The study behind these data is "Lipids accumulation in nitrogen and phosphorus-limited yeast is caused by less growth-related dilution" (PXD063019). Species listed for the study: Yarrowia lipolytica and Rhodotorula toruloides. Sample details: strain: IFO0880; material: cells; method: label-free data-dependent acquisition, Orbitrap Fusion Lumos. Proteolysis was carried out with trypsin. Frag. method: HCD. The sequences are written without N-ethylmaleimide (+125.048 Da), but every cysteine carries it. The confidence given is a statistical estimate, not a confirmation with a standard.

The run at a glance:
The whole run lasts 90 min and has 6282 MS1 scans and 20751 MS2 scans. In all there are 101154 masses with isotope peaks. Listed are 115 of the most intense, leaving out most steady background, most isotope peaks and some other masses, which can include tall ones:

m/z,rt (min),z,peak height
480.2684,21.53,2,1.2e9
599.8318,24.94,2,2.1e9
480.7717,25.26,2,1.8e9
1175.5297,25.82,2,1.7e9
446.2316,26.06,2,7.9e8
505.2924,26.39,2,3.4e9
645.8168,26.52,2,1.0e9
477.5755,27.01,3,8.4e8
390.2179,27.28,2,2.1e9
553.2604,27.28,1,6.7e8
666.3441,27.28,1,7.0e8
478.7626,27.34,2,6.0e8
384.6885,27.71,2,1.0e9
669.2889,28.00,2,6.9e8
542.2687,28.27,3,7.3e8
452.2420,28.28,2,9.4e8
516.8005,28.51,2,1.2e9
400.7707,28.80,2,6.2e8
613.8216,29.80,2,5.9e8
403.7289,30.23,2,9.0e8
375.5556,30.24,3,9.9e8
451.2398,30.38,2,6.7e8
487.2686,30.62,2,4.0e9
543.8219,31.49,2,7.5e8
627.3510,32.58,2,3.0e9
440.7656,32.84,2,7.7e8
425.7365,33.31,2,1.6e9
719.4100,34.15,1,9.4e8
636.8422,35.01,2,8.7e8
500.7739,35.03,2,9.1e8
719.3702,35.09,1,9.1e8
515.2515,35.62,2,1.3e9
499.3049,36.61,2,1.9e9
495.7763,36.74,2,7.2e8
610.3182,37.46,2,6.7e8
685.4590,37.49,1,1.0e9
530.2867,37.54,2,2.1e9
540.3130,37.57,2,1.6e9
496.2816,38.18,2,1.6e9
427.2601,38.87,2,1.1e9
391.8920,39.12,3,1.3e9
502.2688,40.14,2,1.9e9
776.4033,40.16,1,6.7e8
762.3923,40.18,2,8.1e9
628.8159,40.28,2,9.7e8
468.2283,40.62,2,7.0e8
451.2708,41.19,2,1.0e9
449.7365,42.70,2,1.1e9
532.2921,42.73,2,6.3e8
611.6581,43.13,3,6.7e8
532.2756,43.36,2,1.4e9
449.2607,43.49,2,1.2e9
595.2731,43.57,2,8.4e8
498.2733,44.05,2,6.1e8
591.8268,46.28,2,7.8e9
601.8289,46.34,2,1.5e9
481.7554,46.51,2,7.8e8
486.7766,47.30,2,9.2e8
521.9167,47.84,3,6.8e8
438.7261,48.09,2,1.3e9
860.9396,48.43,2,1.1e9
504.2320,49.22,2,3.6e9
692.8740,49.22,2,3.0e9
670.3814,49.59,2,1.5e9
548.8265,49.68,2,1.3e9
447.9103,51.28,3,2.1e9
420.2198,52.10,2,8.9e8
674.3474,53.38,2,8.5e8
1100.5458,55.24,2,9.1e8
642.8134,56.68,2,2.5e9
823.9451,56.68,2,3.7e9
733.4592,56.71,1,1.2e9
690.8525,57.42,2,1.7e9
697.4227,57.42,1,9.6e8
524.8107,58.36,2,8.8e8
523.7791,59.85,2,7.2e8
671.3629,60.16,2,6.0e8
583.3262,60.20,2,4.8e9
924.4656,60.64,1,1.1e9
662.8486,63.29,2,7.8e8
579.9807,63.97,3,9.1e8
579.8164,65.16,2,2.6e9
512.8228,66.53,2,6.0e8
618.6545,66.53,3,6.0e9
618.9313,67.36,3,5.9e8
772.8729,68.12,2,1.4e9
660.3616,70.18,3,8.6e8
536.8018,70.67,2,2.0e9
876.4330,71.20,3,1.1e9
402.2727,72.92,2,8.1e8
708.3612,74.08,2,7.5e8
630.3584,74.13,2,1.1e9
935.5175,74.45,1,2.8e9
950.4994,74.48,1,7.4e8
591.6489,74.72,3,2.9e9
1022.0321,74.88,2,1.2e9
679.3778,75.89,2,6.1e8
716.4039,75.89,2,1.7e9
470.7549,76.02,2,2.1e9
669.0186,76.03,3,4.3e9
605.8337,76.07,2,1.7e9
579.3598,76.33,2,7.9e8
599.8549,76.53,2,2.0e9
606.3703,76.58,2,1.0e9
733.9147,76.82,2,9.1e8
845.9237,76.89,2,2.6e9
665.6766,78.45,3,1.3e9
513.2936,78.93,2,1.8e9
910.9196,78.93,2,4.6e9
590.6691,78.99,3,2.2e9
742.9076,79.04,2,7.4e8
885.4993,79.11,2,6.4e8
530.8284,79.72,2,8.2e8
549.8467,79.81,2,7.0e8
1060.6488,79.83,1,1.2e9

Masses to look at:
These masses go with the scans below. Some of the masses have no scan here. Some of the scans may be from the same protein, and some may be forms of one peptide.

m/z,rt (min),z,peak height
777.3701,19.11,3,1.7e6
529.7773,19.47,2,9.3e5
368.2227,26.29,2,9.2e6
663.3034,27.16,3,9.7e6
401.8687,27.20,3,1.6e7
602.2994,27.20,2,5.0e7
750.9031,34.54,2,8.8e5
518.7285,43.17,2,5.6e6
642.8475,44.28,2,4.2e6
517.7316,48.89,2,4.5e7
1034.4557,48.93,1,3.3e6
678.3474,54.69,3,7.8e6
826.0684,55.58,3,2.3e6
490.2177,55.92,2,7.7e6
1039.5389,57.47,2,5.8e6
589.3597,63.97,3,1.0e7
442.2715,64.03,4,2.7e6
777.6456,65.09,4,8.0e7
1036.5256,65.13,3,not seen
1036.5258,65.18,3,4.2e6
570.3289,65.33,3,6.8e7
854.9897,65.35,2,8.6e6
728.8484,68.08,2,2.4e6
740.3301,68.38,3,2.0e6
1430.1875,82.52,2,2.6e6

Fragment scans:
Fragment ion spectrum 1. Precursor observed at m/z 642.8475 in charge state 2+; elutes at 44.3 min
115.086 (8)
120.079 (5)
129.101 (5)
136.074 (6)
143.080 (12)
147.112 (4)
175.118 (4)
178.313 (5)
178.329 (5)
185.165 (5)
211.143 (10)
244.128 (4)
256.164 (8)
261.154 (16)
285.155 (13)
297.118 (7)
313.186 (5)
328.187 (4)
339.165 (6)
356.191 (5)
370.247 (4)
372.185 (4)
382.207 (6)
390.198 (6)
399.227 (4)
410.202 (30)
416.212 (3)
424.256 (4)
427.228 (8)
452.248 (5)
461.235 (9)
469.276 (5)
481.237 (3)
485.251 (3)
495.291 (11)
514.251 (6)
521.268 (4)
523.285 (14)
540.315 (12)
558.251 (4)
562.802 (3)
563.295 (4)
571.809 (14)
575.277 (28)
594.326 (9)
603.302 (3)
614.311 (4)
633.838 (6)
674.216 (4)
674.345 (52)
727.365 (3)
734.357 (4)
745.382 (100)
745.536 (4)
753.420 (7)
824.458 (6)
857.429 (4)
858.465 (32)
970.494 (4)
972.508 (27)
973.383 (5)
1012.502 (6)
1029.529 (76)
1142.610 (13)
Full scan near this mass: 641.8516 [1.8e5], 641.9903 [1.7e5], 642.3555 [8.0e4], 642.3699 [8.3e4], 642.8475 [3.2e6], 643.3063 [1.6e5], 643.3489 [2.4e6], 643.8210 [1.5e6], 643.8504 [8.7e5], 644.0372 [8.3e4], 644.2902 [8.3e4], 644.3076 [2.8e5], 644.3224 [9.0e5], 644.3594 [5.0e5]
Peak annotations: no ion series assigned
Potential peptides: no peptide assigned

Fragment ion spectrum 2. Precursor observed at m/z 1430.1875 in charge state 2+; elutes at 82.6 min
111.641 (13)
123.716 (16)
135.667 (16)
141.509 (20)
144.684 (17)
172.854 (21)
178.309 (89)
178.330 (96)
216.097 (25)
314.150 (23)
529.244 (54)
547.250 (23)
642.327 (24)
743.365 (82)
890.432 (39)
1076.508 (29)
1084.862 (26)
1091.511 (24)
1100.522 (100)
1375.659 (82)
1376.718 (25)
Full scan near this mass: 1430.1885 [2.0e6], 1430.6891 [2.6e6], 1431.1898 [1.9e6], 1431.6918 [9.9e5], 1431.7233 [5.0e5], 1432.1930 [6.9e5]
Peak annotations: no ion series assigned
Potential peptides: no confident match

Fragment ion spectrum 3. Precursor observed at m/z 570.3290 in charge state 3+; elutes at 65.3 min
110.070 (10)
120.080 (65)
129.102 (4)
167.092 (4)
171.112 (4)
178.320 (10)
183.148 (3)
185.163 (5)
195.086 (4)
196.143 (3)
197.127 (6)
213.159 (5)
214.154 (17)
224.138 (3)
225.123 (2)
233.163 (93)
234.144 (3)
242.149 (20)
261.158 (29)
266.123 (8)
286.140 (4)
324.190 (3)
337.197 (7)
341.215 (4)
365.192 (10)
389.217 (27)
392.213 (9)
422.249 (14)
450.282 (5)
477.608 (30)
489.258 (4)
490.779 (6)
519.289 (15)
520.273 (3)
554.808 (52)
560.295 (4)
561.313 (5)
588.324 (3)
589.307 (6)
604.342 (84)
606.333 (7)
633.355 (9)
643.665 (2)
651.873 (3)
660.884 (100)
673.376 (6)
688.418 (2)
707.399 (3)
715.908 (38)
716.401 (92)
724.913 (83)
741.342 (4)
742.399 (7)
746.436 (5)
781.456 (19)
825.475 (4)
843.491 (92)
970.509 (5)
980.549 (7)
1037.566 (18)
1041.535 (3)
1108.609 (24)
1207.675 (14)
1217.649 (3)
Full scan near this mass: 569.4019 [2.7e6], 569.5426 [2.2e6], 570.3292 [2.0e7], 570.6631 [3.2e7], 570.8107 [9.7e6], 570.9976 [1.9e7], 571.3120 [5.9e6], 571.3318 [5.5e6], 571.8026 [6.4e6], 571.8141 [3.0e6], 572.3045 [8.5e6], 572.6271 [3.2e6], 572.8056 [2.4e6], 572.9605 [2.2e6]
Peak annotations: 234.144 (y2+), 392.213 (y4+), 520.273 (y5+), 633.355 (y6+), 746.436 (y7+), 843.491 (y8+), 422.249 (y8++), 980.549 (y9+), 490.779 (y9++), 1037.566 (y10+), 519.289 (y10++), 1108.609 (y11+), 554.808 (y11++), 1207.675 (y12+), 604.342 (y12++), 660.884 (y13++), 724.913 (y14++), 781.456 (y15++), 261.158 (b2+), 389.217 (b3+), 129.102 (y1-H2O+), 825.475 (y8-H2O+), 651.873 (y13-H2O++), 715.908 (y14-H2O++), 716.401 (y14-NH3++), 233.163 (a2+), 167.092 (int(GH-CO)), 171.112 (int(VA)), 185.163 (int(IV-CO)), 195.086 (int(GH)), 213.159 (int(IV)), 214.154 (int(LQ-CO)), 242.149 (int(LQ)), 266.123 (int(AGH)), 341.215 (int(QIV)), 365.192 (int(VAGH)), 110.070 (imm. H), 120.080 (imm. F)
Potential peptides:
- FLQIVAGHPLLQTGSK (confident, 99%)
Protein: Sorting nexin-3 (FGENESH: predicted gene_4.9, A0A0K3CCS2)

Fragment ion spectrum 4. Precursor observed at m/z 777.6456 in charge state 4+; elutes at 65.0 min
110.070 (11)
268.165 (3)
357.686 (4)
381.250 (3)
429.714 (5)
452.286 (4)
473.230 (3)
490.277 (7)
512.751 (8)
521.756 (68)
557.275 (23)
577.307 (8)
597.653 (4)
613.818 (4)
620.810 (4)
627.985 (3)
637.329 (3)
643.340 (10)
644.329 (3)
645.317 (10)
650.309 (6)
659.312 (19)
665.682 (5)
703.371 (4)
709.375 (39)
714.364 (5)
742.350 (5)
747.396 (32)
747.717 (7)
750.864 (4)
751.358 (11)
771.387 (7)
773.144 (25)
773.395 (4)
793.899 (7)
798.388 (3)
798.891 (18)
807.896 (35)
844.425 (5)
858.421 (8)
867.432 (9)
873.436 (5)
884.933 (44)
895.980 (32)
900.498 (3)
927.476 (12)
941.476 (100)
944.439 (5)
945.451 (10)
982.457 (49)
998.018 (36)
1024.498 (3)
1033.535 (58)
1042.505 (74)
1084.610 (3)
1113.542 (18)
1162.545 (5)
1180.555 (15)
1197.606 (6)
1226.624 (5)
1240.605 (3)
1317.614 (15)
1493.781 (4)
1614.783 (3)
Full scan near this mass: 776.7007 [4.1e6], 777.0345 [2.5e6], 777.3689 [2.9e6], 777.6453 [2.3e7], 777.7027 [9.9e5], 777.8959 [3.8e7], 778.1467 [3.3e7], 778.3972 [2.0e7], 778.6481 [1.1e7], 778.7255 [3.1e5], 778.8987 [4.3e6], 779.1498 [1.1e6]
Peak annotations: 490.277 (y4+), 577.307 (y5+), 714.364 (y6+), 357.686 (y6++), 771.387 (y7+), 858.421 (y8+), 429.714 (y8++), 945.451 (y9+), 473.230 (y9++), 1042.505 (y10+), 521.756 (y10++), 1113.542 (y11+), 557.275 (y11++), 1226.624 (y12+), 613.818 (y12++), 1493.781 (y15+), 747.396 (y15++), 895.980 (y18++), 597.653 (y18+++), 643.340 (y19+++), 709.375 (y21+++), 747.717 (y22+++), 867.432 (b8+), 982.457 (b9+), 1180.555 (b11+), 1317.614 (b12+), 659.312 (b12++), 751.358 (b14++), 1614.783 (b15+), 807.896 (b15++), 884.933 (b17++), 941.476 (b18++), 627.985 (b18+++), 998.018 (b19++), 665.682 (b19+++), 1033.535 (b20++), 1197.606 (b24++), 844.425 (b25+++), 873.436 (b26+++), 1024.498 (y10-H2O+), 512.751 (y10-H2O++), 1162.545 (b11-H2O+), 650.309 (b12-H2O++), 742.350 (b14-H2O++), 798.891 (b15-H2O++), 773.144 (precursor-H2O++++), 773.395 (precursor-NH3++++), 268.165 (int(IPG)), 381.250 (int(IPGL)), 452.286 (int(PGLIA)), 110.070 (imm. H)
Potential peptides:
- (ac)-ATRPAQAEDPTHPSIPGLIAPSSGHSPFAR (confident, 99%)
Protein: Sorting nexin-3 (FGENESH: predicted gene_4.9, A0A0K3CCS2)

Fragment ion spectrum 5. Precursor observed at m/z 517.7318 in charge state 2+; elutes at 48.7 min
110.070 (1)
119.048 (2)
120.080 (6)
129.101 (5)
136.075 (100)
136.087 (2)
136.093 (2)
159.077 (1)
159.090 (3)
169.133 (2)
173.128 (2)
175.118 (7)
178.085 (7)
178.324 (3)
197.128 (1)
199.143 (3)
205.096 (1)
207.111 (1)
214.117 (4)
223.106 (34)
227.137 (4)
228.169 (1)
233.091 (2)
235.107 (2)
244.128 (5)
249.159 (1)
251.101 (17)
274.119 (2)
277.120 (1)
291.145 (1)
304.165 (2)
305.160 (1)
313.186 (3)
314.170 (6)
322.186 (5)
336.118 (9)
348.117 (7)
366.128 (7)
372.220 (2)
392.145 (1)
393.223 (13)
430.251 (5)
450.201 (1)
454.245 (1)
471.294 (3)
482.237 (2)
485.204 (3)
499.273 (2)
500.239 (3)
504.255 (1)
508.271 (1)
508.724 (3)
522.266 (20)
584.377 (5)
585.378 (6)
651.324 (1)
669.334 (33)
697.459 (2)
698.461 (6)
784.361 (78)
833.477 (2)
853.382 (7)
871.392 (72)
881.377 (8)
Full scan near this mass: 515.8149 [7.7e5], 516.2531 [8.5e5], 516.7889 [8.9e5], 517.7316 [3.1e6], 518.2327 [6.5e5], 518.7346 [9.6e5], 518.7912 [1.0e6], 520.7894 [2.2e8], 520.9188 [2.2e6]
Peak annotations: 175.118 (y1+), 322.186 (y2+), 393.223 (y3+), 522.266 (y4+), 669.334 (y5+), 784.361 (y6+), 871.392 (y7+), 251.101 (b2+), 366.128 (b3+), 305.160 (y2-NH3+), 504.255 (y4-H2O+), 651.324 (y5-H2O+), 853.382 (y7-H2O+), 233.091 (b2-H2O+), 348.117 (b3-H2O+), 223.106 (a2+), 508.724 (precursor-H2O++), 392.145 (int(DFE)), 120.080 (imm. F), 136.075 (imm. Y)
Potential peptides:
- YSDFEAFR (confident, 99%)
Protein: Sorting nexin-3 (FGENESH: predicted gene_4.9, A0A0K3CCS2)

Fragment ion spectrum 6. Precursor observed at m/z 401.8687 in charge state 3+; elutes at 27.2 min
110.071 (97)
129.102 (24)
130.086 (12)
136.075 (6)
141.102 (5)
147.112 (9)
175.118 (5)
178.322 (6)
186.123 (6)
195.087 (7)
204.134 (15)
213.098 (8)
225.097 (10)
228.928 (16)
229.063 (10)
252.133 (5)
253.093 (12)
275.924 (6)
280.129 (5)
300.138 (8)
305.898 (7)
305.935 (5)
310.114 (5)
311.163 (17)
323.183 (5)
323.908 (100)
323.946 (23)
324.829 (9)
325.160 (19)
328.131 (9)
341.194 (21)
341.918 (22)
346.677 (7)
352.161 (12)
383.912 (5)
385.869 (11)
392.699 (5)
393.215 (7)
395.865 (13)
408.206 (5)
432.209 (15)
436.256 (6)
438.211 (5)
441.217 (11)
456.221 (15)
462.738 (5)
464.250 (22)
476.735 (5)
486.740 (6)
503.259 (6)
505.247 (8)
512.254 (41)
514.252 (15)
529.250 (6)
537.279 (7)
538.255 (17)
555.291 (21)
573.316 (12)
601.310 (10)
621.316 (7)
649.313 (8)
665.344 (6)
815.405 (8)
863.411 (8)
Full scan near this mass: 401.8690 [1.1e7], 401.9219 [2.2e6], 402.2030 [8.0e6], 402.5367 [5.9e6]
Peak annotations: 147.112 (y1+), 204.134 (y2+), 341.194 (y3+), 456.221 (y4+), 555.291 (y5+), 346.677 (y6++), 441.217 (b3+), 512.254 (b4+), 649.313 (b5+), 325.160 (b5++), 863.411 (b7+), 432.209 (b7++), 529.250 (b9++), 129.102 (y1-H2O+), 130.086 (y1-NH3+), 186.123 (y2-H2O+), 323.183 (y3-H2O+), 438.211 (y4-H2O+), 537.279 (y5-H2O+), 621.316 (a5+), 395.865 (precursor-H2O+++), 195.087 (int(HG)), 225.097 (int(DH-CO)), 253.093 (int(DH)), 310.114 (int(DHG)), 352.161 (int(HVD)), 110.071 (imm. H)
Potential peptides:
- CIVAHVDHGK (confident, 99%)
Protein: Ribosome assembly protein 1 (AAT19DRAFT_8556, A0A2T0AHK1)

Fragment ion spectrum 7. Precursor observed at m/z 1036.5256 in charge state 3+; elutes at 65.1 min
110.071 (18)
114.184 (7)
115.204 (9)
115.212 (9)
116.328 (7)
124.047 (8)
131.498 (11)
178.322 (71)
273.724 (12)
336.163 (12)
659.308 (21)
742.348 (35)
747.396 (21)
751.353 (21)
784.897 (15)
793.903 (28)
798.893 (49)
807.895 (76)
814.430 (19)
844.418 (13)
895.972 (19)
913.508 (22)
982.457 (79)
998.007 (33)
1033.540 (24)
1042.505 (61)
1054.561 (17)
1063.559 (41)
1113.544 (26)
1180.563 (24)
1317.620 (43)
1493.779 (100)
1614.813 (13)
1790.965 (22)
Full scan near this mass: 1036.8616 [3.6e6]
Same neutral mass as scan 4, in a different charge state and at about the same time. Shared peaks include scan 4's b15++, b19++, b20++, y10+, y11+, y15+, y15++ and y18++.
Peak annotations: 1042.505 (y10+), 1113.544 (y11+), 1493.779 (y15+), 747.396 (y15++), 1790.965 (y18+), 895.972 (y18++), 1063.559 (y21++), 982.457 (b9+), 1180.563 (b11+), 1317.620 (b12+), 659.308 (b12++), 751.353 (b14++), 1614.813 (b15+), 807.895 (b15++), 998.007 (b19++), 1033.540 (b20++), 1054.561 (y21-H2O++), 742.348 (b14-H2O++), 798.893 (b15-H2O++), 110.071 (imm. H)
Potential peptides:
- (ac)-ATRPAQAEDPTHPSIPGLIAPSSGHSPFAR (tentative, 60%)
Protein: Sorting nexin-3 (FGENESH: predicted gene_4.9, A0A0K3CCS2), if the peptide is right

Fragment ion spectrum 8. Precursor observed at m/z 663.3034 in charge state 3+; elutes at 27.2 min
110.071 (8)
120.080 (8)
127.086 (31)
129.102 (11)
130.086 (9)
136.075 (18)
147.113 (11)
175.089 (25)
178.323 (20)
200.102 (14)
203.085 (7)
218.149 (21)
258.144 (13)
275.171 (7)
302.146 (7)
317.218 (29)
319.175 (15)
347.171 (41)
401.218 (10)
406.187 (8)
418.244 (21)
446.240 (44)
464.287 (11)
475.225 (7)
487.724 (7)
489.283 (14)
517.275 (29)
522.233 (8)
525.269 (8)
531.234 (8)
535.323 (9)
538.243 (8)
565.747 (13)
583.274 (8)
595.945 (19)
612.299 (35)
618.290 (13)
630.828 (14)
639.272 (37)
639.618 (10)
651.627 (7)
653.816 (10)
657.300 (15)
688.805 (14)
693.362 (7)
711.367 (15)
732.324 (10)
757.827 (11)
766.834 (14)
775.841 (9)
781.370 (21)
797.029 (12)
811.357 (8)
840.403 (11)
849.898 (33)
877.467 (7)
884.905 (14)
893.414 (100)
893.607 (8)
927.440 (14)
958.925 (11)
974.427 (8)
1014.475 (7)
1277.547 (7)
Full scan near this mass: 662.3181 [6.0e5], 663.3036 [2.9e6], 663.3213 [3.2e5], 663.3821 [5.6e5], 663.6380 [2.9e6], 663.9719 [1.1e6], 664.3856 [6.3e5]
Peak annotations: 147.113 (y1+), 275.171 (y2+), 525.269 (y4+), 612.299 (y5+), 711.367 (y6+), 840.403 (y7+), 927.440 (y8+), 1014.475 (y9+), 781.370 (y13++), 849.898 (y14++), 893.414 (y15++), 595.945 (y15+++), 958.925 (y16++), 203.085 (b2+), 583.274 (b5+), 811.357 (b7+), 406.187 (b7++), 974.427 (b8+), 487.724 (b8++), 531.234 (b9++), 1277.547 (b11+), 639.272 (b11++), 688.805 (b12++), 732.324 (b13++), 775.841 (b14++), 129.102 (y1-H2O+), 130.086 (y1-NH3+), 258.144 (y2-NH3+), 693.362 (y6-H2O+), 884.905 (y15-NH3++), 522.233 (b9-H2O++), 565.747 (b10-H2O++), 766.834 (b14-H2O++), 175.089 (a2+), 657.300 (precursor-H2O+++), 110.071 (imm. H), 136.075 (imm. Y)
Potential peptides:
- AMSHRPMYSSEVSSYQK (confident, 99%)
Protein: Purple acid phosphatase (AAT19DRAFT_9531, A0A2T0A2G4)

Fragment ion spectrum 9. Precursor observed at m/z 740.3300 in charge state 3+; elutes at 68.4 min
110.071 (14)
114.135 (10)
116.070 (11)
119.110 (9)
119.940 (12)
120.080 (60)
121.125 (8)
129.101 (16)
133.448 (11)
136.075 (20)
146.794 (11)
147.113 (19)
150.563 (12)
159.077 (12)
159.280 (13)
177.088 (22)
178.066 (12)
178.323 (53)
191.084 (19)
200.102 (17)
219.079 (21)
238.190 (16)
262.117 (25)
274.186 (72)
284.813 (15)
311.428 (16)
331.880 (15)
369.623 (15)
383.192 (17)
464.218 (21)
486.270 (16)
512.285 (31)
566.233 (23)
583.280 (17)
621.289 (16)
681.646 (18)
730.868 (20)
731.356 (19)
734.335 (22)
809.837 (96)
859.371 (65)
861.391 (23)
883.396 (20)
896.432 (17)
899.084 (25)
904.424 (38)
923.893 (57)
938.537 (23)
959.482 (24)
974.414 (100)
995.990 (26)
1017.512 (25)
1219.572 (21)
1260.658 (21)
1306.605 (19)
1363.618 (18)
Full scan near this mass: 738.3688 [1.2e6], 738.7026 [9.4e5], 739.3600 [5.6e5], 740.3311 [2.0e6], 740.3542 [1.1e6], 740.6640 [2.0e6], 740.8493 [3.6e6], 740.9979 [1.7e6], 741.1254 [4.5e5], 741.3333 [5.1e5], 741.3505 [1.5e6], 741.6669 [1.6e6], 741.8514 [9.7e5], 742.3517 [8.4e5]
Peak annotations: 274.186 (y2+), 486.270 (y4+), 809.837 (y14++), 859.371 (y15++), 923.893 (y16++), 974.414 (y17++), 159.077 (b2+), 734.335 (precursor-H2O+++), 110.071 (imm. H)
Potential peptides:
- ASLTEVDMSAEAMEHMPDVR (fairly confident, 90%)
Protein: Ribosome assembly protein 1 (AAT19DRAFT_8556, A0A2T0AHK1)

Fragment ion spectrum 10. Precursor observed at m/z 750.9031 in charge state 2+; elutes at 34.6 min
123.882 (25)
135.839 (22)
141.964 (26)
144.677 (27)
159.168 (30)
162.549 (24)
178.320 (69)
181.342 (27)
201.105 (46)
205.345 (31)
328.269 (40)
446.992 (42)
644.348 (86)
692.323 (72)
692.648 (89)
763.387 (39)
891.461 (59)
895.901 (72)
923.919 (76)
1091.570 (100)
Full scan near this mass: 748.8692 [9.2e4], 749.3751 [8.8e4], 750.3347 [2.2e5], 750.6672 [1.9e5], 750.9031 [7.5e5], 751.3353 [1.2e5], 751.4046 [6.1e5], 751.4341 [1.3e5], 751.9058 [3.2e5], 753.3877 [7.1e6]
Peak annotations: 763.387 (y9+), 891.461 (y10+), 1091.570 (y12+), 644.348 (y14++)
Potential peptides:
- VNPVTVQASTSAAGAK (fairly confident, 90%)
Protein: Sorting nexin-3 (FGENESH: predicted gene_4.9, A0A0K3CCS2)

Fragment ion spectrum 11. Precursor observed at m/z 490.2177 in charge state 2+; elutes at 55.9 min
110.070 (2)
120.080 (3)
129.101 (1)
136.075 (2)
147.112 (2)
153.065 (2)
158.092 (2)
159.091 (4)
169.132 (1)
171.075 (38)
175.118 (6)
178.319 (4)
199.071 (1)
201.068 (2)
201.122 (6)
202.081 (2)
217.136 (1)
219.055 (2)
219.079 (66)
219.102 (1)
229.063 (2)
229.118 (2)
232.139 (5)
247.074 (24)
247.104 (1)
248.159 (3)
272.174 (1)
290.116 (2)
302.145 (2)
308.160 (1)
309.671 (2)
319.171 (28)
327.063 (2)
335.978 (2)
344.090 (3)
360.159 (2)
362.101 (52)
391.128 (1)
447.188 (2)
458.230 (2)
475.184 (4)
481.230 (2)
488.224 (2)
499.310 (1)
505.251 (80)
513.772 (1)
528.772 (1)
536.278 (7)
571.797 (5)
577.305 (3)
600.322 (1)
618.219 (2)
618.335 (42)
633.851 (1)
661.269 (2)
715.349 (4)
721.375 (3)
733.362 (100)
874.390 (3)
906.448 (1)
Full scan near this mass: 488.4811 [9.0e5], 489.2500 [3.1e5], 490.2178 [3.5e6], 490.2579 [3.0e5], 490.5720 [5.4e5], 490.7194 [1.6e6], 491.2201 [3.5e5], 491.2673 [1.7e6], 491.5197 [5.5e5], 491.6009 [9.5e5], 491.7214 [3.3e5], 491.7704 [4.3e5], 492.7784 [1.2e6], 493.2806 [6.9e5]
Peak annotations: 175.118 (y1+), 232.139 (y2+), 319.171 (y3+), 505.251 (y4+), 618.335 (y5+), 309.671 (y5++), 733.362 (y6+), 247.074 (b2+), 362.101 (b3+), 475.184 (b4+), 661.269 (b5+), 158.092 (y1-NH3+), 302.145 (y3-NH3+), 488.224 (y4-NH3+), 600.322 (y5-H2O+), 715.349 (y6-H2O+), 229.063 (b2-H2O+), 344.090 (b3-H2O+), 219.079 (a2+), 447.188 (a4+), 201.122 (int(DL-CO)), 229.118 (int(DL)), 360.159 (int(MDL)), 159.091 (imm. W)
Potential peptides:
- DMDLWSGR (confident, 99%)
Protein: RHTO0S11e00804g1_1 (RHTO0S_11e00804g, A0A061BC73)

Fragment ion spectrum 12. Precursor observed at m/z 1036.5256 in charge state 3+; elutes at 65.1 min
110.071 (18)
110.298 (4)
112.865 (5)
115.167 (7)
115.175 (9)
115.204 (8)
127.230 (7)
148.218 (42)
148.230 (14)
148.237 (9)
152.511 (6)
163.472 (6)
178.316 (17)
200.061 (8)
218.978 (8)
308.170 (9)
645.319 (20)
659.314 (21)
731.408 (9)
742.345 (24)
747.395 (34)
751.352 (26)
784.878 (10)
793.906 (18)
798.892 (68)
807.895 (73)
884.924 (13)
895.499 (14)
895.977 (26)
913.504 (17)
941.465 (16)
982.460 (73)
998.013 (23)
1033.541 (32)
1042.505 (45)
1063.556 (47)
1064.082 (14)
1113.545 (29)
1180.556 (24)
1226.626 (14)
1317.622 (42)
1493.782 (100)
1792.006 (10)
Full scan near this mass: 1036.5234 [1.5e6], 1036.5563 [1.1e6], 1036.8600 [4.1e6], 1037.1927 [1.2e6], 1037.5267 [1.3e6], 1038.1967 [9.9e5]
Same neutral mass as scan 4, in a different charge state and at about the same time. Recurring here: scan 4's b19++, b20++, y10+, y11+, y12+, y15+, y15++ and y18++.
Peak annotations: 1042.505 (y10+), 1113.545 (y11+), 1226.626 (y12+), 1493.782 (y15+), 747.395 (y15++), 895.977 (y18++), 1063.556 (y21++), 982.460 (b9+), 1180.556 (b11+), 1317.622 (b12+), 659.314 (b12++), 751.352 (b14++), 807.895 (b15++), 884.924 (b17++), 941.465 (b18++), 998.013 (b19++), 1033.541 (b20++), 742.345 (b14-H2O++), 798.892 (b15-H2O++), 110.071 (imm. H)
Potential peptides:
- (ac)-ATRPAQAEDPTHPSIPGLIAPSSGHSPFAR (fairly confident, 90%)
Protein: Sorting nexin-3 (FGENESH: predicted gene_4.9, A0A0K3CCS2)

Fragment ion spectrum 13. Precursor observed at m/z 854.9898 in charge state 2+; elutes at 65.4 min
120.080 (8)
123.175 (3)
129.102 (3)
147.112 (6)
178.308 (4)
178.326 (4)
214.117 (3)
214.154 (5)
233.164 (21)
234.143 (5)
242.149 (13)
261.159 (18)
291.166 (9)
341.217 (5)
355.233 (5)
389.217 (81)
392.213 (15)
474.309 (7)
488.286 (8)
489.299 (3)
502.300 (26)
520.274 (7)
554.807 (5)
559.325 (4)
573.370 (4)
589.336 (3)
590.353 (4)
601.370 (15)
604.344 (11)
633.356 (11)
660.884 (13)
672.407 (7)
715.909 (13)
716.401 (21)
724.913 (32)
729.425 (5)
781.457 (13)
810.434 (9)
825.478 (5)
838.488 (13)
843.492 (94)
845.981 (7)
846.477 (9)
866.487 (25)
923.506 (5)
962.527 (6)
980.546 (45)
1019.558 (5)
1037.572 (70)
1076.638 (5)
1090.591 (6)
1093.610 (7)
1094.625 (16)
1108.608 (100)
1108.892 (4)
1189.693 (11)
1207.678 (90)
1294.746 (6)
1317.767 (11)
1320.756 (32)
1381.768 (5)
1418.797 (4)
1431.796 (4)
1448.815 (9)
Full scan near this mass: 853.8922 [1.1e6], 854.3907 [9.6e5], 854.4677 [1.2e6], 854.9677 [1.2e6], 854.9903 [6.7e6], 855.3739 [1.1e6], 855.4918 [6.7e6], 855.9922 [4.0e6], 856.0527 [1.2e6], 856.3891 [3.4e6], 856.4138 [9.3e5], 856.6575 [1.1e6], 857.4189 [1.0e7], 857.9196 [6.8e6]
Same neutral mass as scan 3, in a different charge state and at about the same time. The peaks in common include scan 3's y10+, y11+, y11++, y12+, y12++, y13++, y14++ and y15++.
Peak annotations: 147.112 (y1+), 234.143 (y2+), 291.166 (y3+), 392.213 (y4+), 520.274 (y5+), 633.356 (y6+), 843.492 (y8+), 980.546 (y9+), 1037.572 (y10+), 1108.608 (y11+), 554.807 (y11++), 1207.678 (y12+), 604.344 (y12++), 1320.756 (y13+), 660.884 (y13++), 1448.815 (y14+), 724.913 (y14++), 781.457 (y15++), 261.159 (b2+), 389.217 (b3+), 502.300 (b4+), 601.370 (b5+), 672.407 (b6+), 729.425 (b7+), 866.487 (b8+), 1317.767 (b12+), 1418.797 (b13+), 129.102 (y1-H2O+), 825.478 (y8-H2O+), 1019.558 (y10-H2O+), 1090.591 (y11-H2O+), 1431.796 (y14-NH3+), 715.909 (y14-H2O++), 716.401 (y14-NH3++), 233.164 (a2+), 474.309 (a4+), 838.488 (a8+), 845.981 (precursor-H2O++), 846.477 (precursor-NH3++), 214.154 (int(LQ-CO)), 242.149 (int(LQ)), 341.217 (int(QIV)), 355.233 (int(LQI)), 120.080 (imm. F)
Potential peptides:
- FLQIVAGHPLLQTGSK (confident, 99%)
Protein: Sorting nexin-3 (FGENESH: predicted gene_4.9, A0A0K3CCS2)

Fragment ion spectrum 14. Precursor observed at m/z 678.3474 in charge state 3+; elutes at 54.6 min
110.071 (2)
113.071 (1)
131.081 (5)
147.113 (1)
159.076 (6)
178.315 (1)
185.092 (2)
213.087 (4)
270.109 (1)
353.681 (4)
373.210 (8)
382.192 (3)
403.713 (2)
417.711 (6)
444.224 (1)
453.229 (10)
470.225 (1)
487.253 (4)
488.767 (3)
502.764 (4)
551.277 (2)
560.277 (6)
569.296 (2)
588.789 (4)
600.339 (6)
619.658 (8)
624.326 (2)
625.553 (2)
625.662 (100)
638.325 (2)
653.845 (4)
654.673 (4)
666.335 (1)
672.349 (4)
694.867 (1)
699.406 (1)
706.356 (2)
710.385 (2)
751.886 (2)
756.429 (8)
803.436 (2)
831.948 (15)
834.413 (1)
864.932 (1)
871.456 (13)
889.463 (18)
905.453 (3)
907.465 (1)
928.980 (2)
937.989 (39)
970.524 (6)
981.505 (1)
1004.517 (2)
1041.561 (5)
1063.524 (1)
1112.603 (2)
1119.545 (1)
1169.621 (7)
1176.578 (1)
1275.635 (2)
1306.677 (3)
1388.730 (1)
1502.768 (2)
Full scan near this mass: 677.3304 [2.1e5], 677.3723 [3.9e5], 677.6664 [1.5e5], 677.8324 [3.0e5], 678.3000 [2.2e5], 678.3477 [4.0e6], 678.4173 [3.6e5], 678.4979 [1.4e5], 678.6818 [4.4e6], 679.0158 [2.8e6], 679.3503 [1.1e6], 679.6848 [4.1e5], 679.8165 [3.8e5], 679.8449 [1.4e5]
Peak annotations: 147.113 (y1+), 373.210 (y3+), 487.253 (y4+), 600.339 (y5+), 699.406 (y6+), 756.429 (y7+), 871.456 (y8+), 970.524 (y9+), 1041.561 (y10+), 1112.603 (y11+), 1169.621 (y12+), 1306.677 (y13+), 653.845 (y13++), 710.385 (y14++), 803.436 (y16++), 831.948 (y17++), 889.463 (y18++), 937.989 (y19++), 625.662 (y19+++), 981.505 (y20++), 654.673 (y20+++), 159.076 (b2+), 1063.524 (b12+), 470.225 (y4-NH3+), 928.980 (y19-H2O++), 131.081 (a2+), 672.349 (precursor-H2O+++), 185.092 (int(SP)), 213.087 (int(PD)), 270.109 (int(PDG)), 569.296 (int(PDGSVL)), 110.071 (imm. H)
Potential peptides:
- ASPDGSVLHGAAVDGVINPEK (confident, 99%)
Protein: RHTO0S11e00804g1_1 (RHTO0S_11e00804g, A0A061BC73)

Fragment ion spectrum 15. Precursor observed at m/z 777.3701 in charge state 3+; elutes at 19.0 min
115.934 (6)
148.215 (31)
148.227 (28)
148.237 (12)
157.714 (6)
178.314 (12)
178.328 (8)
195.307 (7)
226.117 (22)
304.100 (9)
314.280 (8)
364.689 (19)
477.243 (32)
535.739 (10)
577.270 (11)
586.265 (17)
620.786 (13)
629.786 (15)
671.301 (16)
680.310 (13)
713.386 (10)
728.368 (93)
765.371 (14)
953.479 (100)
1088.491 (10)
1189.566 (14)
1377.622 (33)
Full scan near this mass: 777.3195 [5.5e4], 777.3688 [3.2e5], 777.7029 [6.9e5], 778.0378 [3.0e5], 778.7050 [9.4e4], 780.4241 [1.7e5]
Peak annotations: 728.368 (y7+), 364.689 (y7++), 953.479 (y9+), 477.243 (y9++), 1088.491 (b11+), 1377.622 (b14+), 586.265 (b12-H2O++), 629.786 (b13-H2O++), 680.310 (b14-H2O++), 226.117 (int(PQ))
Potential peptides:
- SSNRPSPSSSTTSTPQPGSSPQR (tentative, 60%)
Protein: BY PROTMAP: gi|472584852|gb|EMS22427.1| guanine nucleotide exchange factor Vps9 [Rhodosporidium toruloides NP11] (FGENESH: predicted gene_18.45, A0A0K3CRA5), if the peptide is right

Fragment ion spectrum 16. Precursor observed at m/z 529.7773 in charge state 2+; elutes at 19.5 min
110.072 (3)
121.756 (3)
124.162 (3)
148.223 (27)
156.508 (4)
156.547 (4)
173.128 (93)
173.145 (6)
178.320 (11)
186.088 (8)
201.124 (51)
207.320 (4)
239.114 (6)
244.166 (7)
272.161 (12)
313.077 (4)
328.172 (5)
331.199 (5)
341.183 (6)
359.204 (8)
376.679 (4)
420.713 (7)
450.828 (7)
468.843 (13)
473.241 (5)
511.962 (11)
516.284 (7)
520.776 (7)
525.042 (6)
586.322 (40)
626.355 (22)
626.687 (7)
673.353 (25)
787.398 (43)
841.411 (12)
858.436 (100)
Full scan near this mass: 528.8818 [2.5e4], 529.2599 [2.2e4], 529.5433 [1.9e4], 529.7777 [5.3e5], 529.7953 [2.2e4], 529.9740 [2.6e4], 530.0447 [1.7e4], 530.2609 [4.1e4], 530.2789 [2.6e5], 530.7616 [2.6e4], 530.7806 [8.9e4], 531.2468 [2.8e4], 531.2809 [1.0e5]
Peak annotations: 244.166 (y2+), 331.199 (y3+), 586.322 (y6+), 673.353 (y7+), 787.398 (y8+), 858.436 (y9+), 201.124 (b2+), 272.161 (b3+), 473.241 (b5+), 328.172 (y7-H2O++), 841.411 (y9-NH3+), 420.713 (y9-H2O++), 173.128 (a2+), 520.776 (precursor-H2O++), 186.088 (int(AN))
Potential peptides:
- SLANSPASSPK (confident, 99%)
Protein: BY PROTMAP: gi|342319048|gb|EGU11000.1| putative DNA-binding protein cre-1 [Rhodotorula glutinis ATCC 204091] (FGENESH: predicted gene_14.38, A0A0K3CPK2)

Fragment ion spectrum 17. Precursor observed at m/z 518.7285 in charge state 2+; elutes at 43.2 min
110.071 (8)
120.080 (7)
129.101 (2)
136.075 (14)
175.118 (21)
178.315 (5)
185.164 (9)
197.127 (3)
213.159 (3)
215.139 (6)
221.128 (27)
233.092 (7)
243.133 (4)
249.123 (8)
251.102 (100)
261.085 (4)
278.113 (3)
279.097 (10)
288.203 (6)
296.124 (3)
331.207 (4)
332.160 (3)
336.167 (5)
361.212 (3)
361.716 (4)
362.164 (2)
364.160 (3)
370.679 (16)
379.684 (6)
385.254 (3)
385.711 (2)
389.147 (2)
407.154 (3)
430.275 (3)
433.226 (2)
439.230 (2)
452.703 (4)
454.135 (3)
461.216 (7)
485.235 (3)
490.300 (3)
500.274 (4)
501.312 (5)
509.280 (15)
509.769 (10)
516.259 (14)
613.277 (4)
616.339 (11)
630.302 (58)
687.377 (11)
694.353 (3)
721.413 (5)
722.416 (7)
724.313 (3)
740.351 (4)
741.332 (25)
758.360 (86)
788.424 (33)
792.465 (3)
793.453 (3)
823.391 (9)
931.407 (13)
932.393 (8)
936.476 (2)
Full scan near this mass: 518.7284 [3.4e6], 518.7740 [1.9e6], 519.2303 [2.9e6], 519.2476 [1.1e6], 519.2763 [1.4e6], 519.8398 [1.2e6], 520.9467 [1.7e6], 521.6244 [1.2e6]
Peak annotations: 175.118 (y1+), 288.203 (y2+), 516.259 (y3+), 630.302 (y4+), 758.360 (y5+), 379.684 (y5++), 461.216 (y6++), 279.097 (b2+), 407.154 (b3+), 613.277 (y4-NH3+), 741.332 (y5-NH3+), 452.703 (y6-NH3++), 261.085 (b2-H2O+), 389.147 (b3-H2O+), 251.102 (a2+), 136.075 (imm. Y)
Potential peptides:
- DYQNCLR (confident, 99%)
Protein: Uncharacterized protein (Rt10032_c04g1941, A0A511KES8)

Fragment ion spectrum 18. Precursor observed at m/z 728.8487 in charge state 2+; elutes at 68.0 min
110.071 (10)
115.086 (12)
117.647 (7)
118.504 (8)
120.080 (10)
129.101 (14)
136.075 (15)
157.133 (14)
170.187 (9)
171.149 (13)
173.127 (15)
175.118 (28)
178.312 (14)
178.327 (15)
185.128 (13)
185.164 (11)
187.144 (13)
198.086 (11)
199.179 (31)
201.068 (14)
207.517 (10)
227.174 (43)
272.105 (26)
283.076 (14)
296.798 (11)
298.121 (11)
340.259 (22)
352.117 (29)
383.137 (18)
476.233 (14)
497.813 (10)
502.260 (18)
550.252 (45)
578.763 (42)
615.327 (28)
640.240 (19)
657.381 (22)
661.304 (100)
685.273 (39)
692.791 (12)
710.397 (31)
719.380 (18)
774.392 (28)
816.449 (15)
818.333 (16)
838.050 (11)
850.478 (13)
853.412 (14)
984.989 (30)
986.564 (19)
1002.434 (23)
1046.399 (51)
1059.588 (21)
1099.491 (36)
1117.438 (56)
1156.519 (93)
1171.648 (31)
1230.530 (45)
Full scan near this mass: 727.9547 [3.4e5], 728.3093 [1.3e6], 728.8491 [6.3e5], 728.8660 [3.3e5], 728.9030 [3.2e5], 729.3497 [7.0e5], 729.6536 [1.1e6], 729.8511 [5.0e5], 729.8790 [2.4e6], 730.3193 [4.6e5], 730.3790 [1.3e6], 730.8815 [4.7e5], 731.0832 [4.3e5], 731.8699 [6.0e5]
Peak annotations: 818.333 (y7+), 1046.399 (y8+), 1117.438 (y9+), 1230.530 (y10+), 227.174 (b2+), 340.259 (b3+), 710.397 (b6+), 129.101 (y1-H2O+), 199.179 (a2+)
Potential peptides:
- LLLACANCGSNK (fairly confident, 90%)
Protein: BY PROTMAP: gi|472587258|gb|EMS24757.1| protein AIR1/2 [Rhodosporidium toruloides NP11] gi|647401185|emb|CDR47257.1| RHTO0S14e01156g1_1 [Rhodosporidium toruloides] (FGENESH: predicted gene_2.548, A0A0K3C9E8)

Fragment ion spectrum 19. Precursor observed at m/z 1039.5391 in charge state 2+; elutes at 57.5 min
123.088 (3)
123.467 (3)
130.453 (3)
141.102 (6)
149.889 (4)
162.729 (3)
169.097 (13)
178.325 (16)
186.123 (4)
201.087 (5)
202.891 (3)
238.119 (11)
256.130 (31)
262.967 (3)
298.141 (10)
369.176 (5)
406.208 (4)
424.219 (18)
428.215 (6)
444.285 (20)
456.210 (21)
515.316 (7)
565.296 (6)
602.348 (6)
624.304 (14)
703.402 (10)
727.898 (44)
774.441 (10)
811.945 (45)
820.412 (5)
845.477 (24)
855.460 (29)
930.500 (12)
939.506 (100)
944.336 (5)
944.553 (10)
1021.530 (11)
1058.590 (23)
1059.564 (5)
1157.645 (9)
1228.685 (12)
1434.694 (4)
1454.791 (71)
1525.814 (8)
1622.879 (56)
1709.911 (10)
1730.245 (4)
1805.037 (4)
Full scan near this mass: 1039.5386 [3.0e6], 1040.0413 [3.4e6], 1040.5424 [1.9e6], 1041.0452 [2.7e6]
Peak annotations: 444.285 (y4+), 515.316 (y5+), 602.348 (y6+), 703.402 (y7+), 774.441 (y8+), 845.477 (y9+), 944.553 (y10+), 1058.590 (y11+), 1157.645 (y12+), 1228.685 (y13+), 1454.791 (y15+), 727.898 (y15++), 1525.814 (y16+), 1622.879 (y17+), 811.945 (y17++), 1709.911 (y18+), 855.460 (y18++), 939.506 (y20++), 201.087 (b2+), 298.141 (b3+), 369.176 (b4+), 456.210 (b5+), 624.304 (b7+), 930.500 (y20-H2O++), 428.215 (a5+), 141.102 (int(PA-CO)), 169.097 (int(PA)), 238.119 (int(PAS-H2O)), 256.130 (int(PAS)), 424.219 (int(PASPA)), 565.296 (int(PAPEAV))
Potential peptides:
- AEPASPAPEAVNVAATSAPSLK (confident, 99%)
Protein: DNA repair protein Rad4 (AAT19DRAFT_11252, A0A2S9ZXQ4)

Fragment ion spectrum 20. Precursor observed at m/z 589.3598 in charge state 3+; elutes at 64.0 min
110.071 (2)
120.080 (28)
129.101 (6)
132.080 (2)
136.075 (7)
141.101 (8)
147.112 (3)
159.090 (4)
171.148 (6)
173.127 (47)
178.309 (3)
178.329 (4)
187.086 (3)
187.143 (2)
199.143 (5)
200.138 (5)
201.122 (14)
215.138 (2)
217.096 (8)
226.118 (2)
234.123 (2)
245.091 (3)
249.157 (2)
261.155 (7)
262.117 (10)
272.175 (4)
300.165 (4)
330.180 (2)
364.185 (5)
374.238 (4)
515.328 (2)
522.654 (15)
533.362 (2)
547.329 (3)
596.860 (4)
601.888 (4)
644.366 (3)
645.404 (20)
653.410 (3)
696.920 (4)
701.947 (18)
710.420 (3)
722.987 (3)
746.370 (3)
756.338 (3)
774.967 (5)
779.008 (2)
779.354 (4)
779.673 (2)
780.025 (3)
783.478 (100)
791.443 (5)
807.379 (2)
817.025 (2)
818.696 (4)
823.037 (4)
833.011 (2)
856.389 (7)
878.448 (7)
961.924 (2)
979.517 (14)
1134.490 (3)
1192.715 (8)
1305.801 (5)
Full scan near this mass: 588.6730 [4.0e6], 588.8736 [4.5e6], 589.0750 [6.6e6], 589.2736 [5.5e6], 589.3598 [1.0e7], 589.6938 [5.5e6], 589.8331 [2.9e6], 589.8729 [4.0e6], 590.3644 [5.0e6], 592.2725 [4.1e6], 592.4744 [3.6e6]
Peak annotations: 147.112 (y1+), 261.155 (y2+), 374.238 (y3+), 533.362 (y9++), 601.888 (y10++), 645.404 (y11++), 701.947 (y12++), 783.478 (y13++), 522.654 (y13+++), 833.011 (y14++), 201.122 (b2+), 364.185 (b3+), 696.920 (b12++), 129.101 (y1-H2O+), 774.967 (y13-NH3++), 173.127 (a2+), 110.071 (imm. H), 136.075 (imm. Y)
Potential peptides:
- TVYLSHLRPILVINK (confident, 99%)
Protein: Ribosome assembly protein 1 (AAT19DRAFT_8556, A0A2T0AHK1)

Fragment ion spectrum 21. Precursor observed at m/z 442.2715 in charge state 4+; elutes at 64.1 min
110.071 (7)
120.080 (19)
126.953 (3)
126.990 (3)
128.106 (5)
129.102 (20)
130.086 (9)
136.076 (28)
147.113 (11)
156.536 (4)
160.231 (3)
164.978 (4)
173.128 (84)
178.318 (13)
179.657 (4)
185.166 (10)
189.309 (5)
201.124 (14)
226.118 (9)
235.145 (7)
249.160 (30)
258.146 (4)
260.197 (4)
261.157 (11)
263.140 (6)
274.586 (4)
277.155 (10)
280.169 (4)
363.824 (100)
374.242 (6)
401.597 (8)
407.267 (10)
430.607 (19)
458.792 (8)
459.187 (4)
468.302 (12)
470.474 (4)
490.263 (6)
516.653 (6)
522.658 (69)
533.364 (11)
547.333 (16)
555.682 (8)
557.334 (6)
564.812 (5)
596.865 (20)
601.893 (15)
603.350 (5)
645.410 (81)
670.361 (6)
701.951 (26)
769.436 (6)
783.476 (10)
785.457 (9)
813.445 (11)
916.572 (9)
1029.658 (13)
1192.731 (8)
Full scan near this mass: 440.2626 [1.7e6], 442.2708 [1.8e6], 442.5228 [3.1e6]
The same neutral mass as scan 20, in a different charge state and at about the same time. The peaks in common include that scan's y2+, y3+, y9++, y10++, y11++, y12++, y13++ and y13+++.
Peak annotations: 147.113 (y1+), 261.157 (y2+), 374.242 (y3+), 533.364 (y9++), 601.893 (y10++), 401.597 (y10+++), 645.410 (y11++), 430.607 (y11+++), 701.951 (y12++), 468.302 (y12+++), 783.476 (y13++), 522.658 (y13+++), 555.682 (y14+++), 201.124 (b2+), 129.102 (y1-H2O+), 130.086 (y1-NH3+), 173.128 (a2+), 235.145 (int(VY-CO)), 249.160 (int(YL-CO)), 263.140 (int(VY)), 277.155 (int(YL)), 110.071 (imm. H), 136.076 (imm. Y)
Potential peptides:
- TVYLSHLRPILVINK (confident, 99%)
Protein: Ribosome assembly protein 1 (AAT19DRAFT_8556, A0A2T0AHK1)

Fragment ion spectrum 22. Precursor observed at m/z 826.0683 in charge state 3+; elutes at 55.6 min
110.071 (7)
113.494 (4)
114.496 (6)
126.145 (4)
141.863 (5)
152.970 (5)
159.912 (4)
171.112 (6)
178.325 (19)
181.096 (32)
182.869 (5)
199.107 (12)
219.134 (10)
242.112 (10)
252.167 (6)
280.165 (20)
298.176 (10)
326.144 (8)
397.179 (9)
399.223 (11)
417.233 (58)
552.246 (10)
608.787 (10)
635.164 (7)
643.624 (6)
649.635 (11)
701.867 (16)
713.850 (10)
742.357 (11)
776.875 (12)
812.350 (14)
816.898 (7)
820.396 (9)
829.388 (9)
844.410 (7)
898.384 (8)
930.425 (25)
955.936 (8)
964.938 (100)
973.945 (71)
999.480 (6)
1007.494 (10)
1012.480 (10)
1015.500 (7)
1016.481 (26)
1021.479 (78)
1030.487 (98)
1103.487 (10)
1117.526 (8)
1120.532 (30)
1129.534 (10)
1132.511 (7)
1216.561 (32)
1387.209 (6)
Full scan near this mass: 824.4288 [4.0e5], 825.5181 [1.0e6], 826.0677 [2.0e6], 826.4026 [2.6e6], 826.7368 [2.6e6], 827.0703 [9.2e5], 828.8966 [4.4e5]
Peak annotations: no ion series assigned
Potential peptides: no peptide assigned

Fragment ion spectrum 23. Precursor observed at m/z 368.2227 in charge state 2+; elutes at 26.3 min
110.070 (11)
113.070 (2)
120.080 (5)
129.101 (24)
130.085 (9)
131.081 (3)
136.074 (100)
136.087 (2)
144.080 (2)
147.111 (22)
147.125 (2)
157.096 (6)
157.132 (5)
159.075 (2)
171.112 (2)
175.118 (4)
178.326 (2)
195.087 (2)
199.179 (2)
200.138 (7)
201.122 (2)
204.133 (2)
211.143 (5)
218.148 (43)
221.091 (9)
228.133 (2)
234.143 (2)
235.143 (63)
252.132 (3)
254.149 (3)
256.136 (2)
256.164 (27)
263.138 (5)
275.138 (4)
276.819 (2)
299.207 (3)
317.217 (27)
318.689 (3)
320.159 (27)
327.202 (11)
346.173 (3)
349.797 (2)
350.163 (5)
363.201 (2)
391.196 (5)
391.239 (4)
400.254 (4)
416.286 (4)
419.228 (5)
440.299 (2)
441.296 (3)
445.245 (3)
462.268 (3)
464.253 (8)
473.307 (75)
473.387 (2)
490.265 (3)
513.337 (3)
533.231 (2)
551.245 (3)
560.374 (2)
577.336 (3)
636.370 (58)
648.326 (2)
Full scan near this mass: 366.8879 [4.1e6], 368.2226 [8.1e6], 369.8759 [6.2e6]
Peak annotations: 147.111 (y1+), 218.148 (y2+), 317.217 (y3+), 416.286 (y4+), 473.307 (y5+), 636.370 (y6+), 318.689 (y6++), 263.138 (b2+), 320.159 (b3+), 419.228 (b4+), 129.101 (y1-H2O+), 130.085 (y1-NH3+), 200.138 (y2-H2O+), 201.122 (y2-NH3+), 299.207 (y3-H2O+), 235.143 (a2+), 157.096 (int(GV)), 171.112 (int(VA)), 221.091 (int(YG)), 256.164 (int(GVV)), 327.202 (int(GVVA)), 136.074 (imm. Y)
Potential peptides:
- VYGVVAK (confident, 99%)
Protein: Ribosome assembly protein 1 (AAT19DRAFT_8556, A0A2T0AHK1)

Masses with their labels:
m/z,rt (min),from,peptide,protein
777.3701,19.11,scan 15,SSNRPSPSSSTTSTPQPGSSPQR (uncertain),"BY PROTMAP: gi|472584852|gb|EMS22427.1| guanine nucleotide exchange factor Vps9 [Rhodosporidium toruloides NP11] (A0A0K3CRA5), if the peptide is right"
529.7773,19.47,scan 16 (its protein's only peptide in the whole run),SLANSPASSPK,BY PROTMAP: gi|342319048|gb|EGU11000.1| putative DNA-binding protein cre-1 [Rhodotorula glutinis ATCC 204091] (A0A0K3CPK2) (rests on one peptide)
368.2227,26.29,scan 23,VYGVVAK,Ribosome assembly protein 1 (A0A2T0AHK1)
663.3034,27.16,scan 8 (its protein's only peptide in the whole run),AMSHRPMYSSEVSSYQK,Purple acid phosphatase (A0A2T0A2G4) (rests on one peptide)
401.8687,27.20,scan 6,CIVAHVDHGK,Ribosome assembly protein 1 (A0A2T0AHK1)
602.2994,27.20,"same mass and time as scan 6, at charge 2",CIVAHVDHGK,Ribosome assembly protein 1 (A0A2T0AHK1)
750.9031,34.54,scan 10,VNPVTVQASTSAAGAK,Sorting nexin-3 (A0A0K3CCS2)
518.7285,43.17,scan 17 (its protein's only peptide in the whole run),DYQNCLR,Uncharacterized protein (A0A511KES8) (rests on one peptide)
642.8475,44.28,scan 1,unknown,-
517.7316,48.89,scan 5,YSDFEAFR,Sorting nexin-3 (A0A0K3CCS2)
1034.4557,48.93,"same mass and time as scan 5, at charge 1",YSDFEAFR,Sorting nexin-3 (A0A0K3CCS2)
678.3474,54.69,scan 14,ASPDGSVLHGAAVDGVINPEK,RHTO0S11e00804g1_1 (A0A061BC73)
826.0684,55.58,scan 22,unknown,-
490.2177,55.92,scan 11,DMDLWSGR,RHTO0S11e00804g1_1 (A0A061BC73)
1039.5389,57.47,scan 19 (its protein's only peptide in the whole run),AEPASPAPEAVNVAATSAPSLK,DNA repair protein Rad4 (A0A2S9ZXQ4) (rests on one peptide)
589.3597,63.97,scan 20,TVYLSHLRPILVINK,Ribosome assembly protein 1 (A0A2T0AHK1)
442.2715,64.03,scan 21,TVYLSHLRPILVINK,Ribosome assembly protein 1 (A0A2T0AHK1)
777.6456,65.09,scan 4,(ac)-ATRPAQAEDPTHPSIPGLIAPSSGHSPFAR,Sorting nexin-3 (A0A0K3CCS2)
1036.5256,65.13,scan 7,(ac)-ATRPAQAEDPTHPSIPGLIAPSSGHSPFAR (uncertain),"Sorting nexin-3 (A0A0K3CCS2), if the peptide is right"
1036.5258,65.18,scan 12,(ac)-ATRPAQAEDPTHPSIPGLIAPSSGHSPFAR,Sorting nexin-3 (A0A0K3CCS2)
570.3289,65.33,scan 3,FLQIVAGHPLLQTGSK,Sorting nexin-3 (A0A0K3CCS2)
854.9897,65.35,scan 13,FLQIVAGHPLLQTGSK,Sorting nexin-3 (A0A0K3CCS2)
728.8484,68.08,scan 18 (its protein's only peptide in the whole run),LLLACANCGSNK,BY PROTMAP: gi|472587258|gb|EMS24757.1| protein AIR1/2 [Rhodosporidium toruloides NP11] gi|647401185|emb|CDR47257.1| RHTO0S14e01156g1_1 [Rhodosporidium toruloides] (A0A0K3C9E8) (rests on one peptide)
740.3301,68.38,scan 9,ASLTEVDMSAEAMEHMPDVR,Ribosome assembly protein 1 (A0A2T0AHK1)
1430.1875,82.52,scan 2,unknown,-

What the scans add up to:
- Scans 3, 4, 5, 10, 12 and 13: 4 peptides of Sorting nexin-3 (FGENESH: predicted gene_4.9, A0A0K3CCS2). These scans cover residues 2-31, 81-96, 163-170 and 210-225 of its 241 residues. Scan 7 may belong here too.
- Scans 6, 9, 20, 21 and 23: 4 peptides of Ribosome assembly protein 1 (AAT19DRAFT_8556, A0A2T0AHK1). These scans cover residues 17-26, 137-151, 900-919 and 1014-1020 of its 1134 residues.
- Scans 11 and 14: 2 peptides of RHTO0S11e00804g1_1 (RHTO0S_11e00804g, A0A061BC73). These scans cover residues 32-52 and 532-539 of its 563 residues.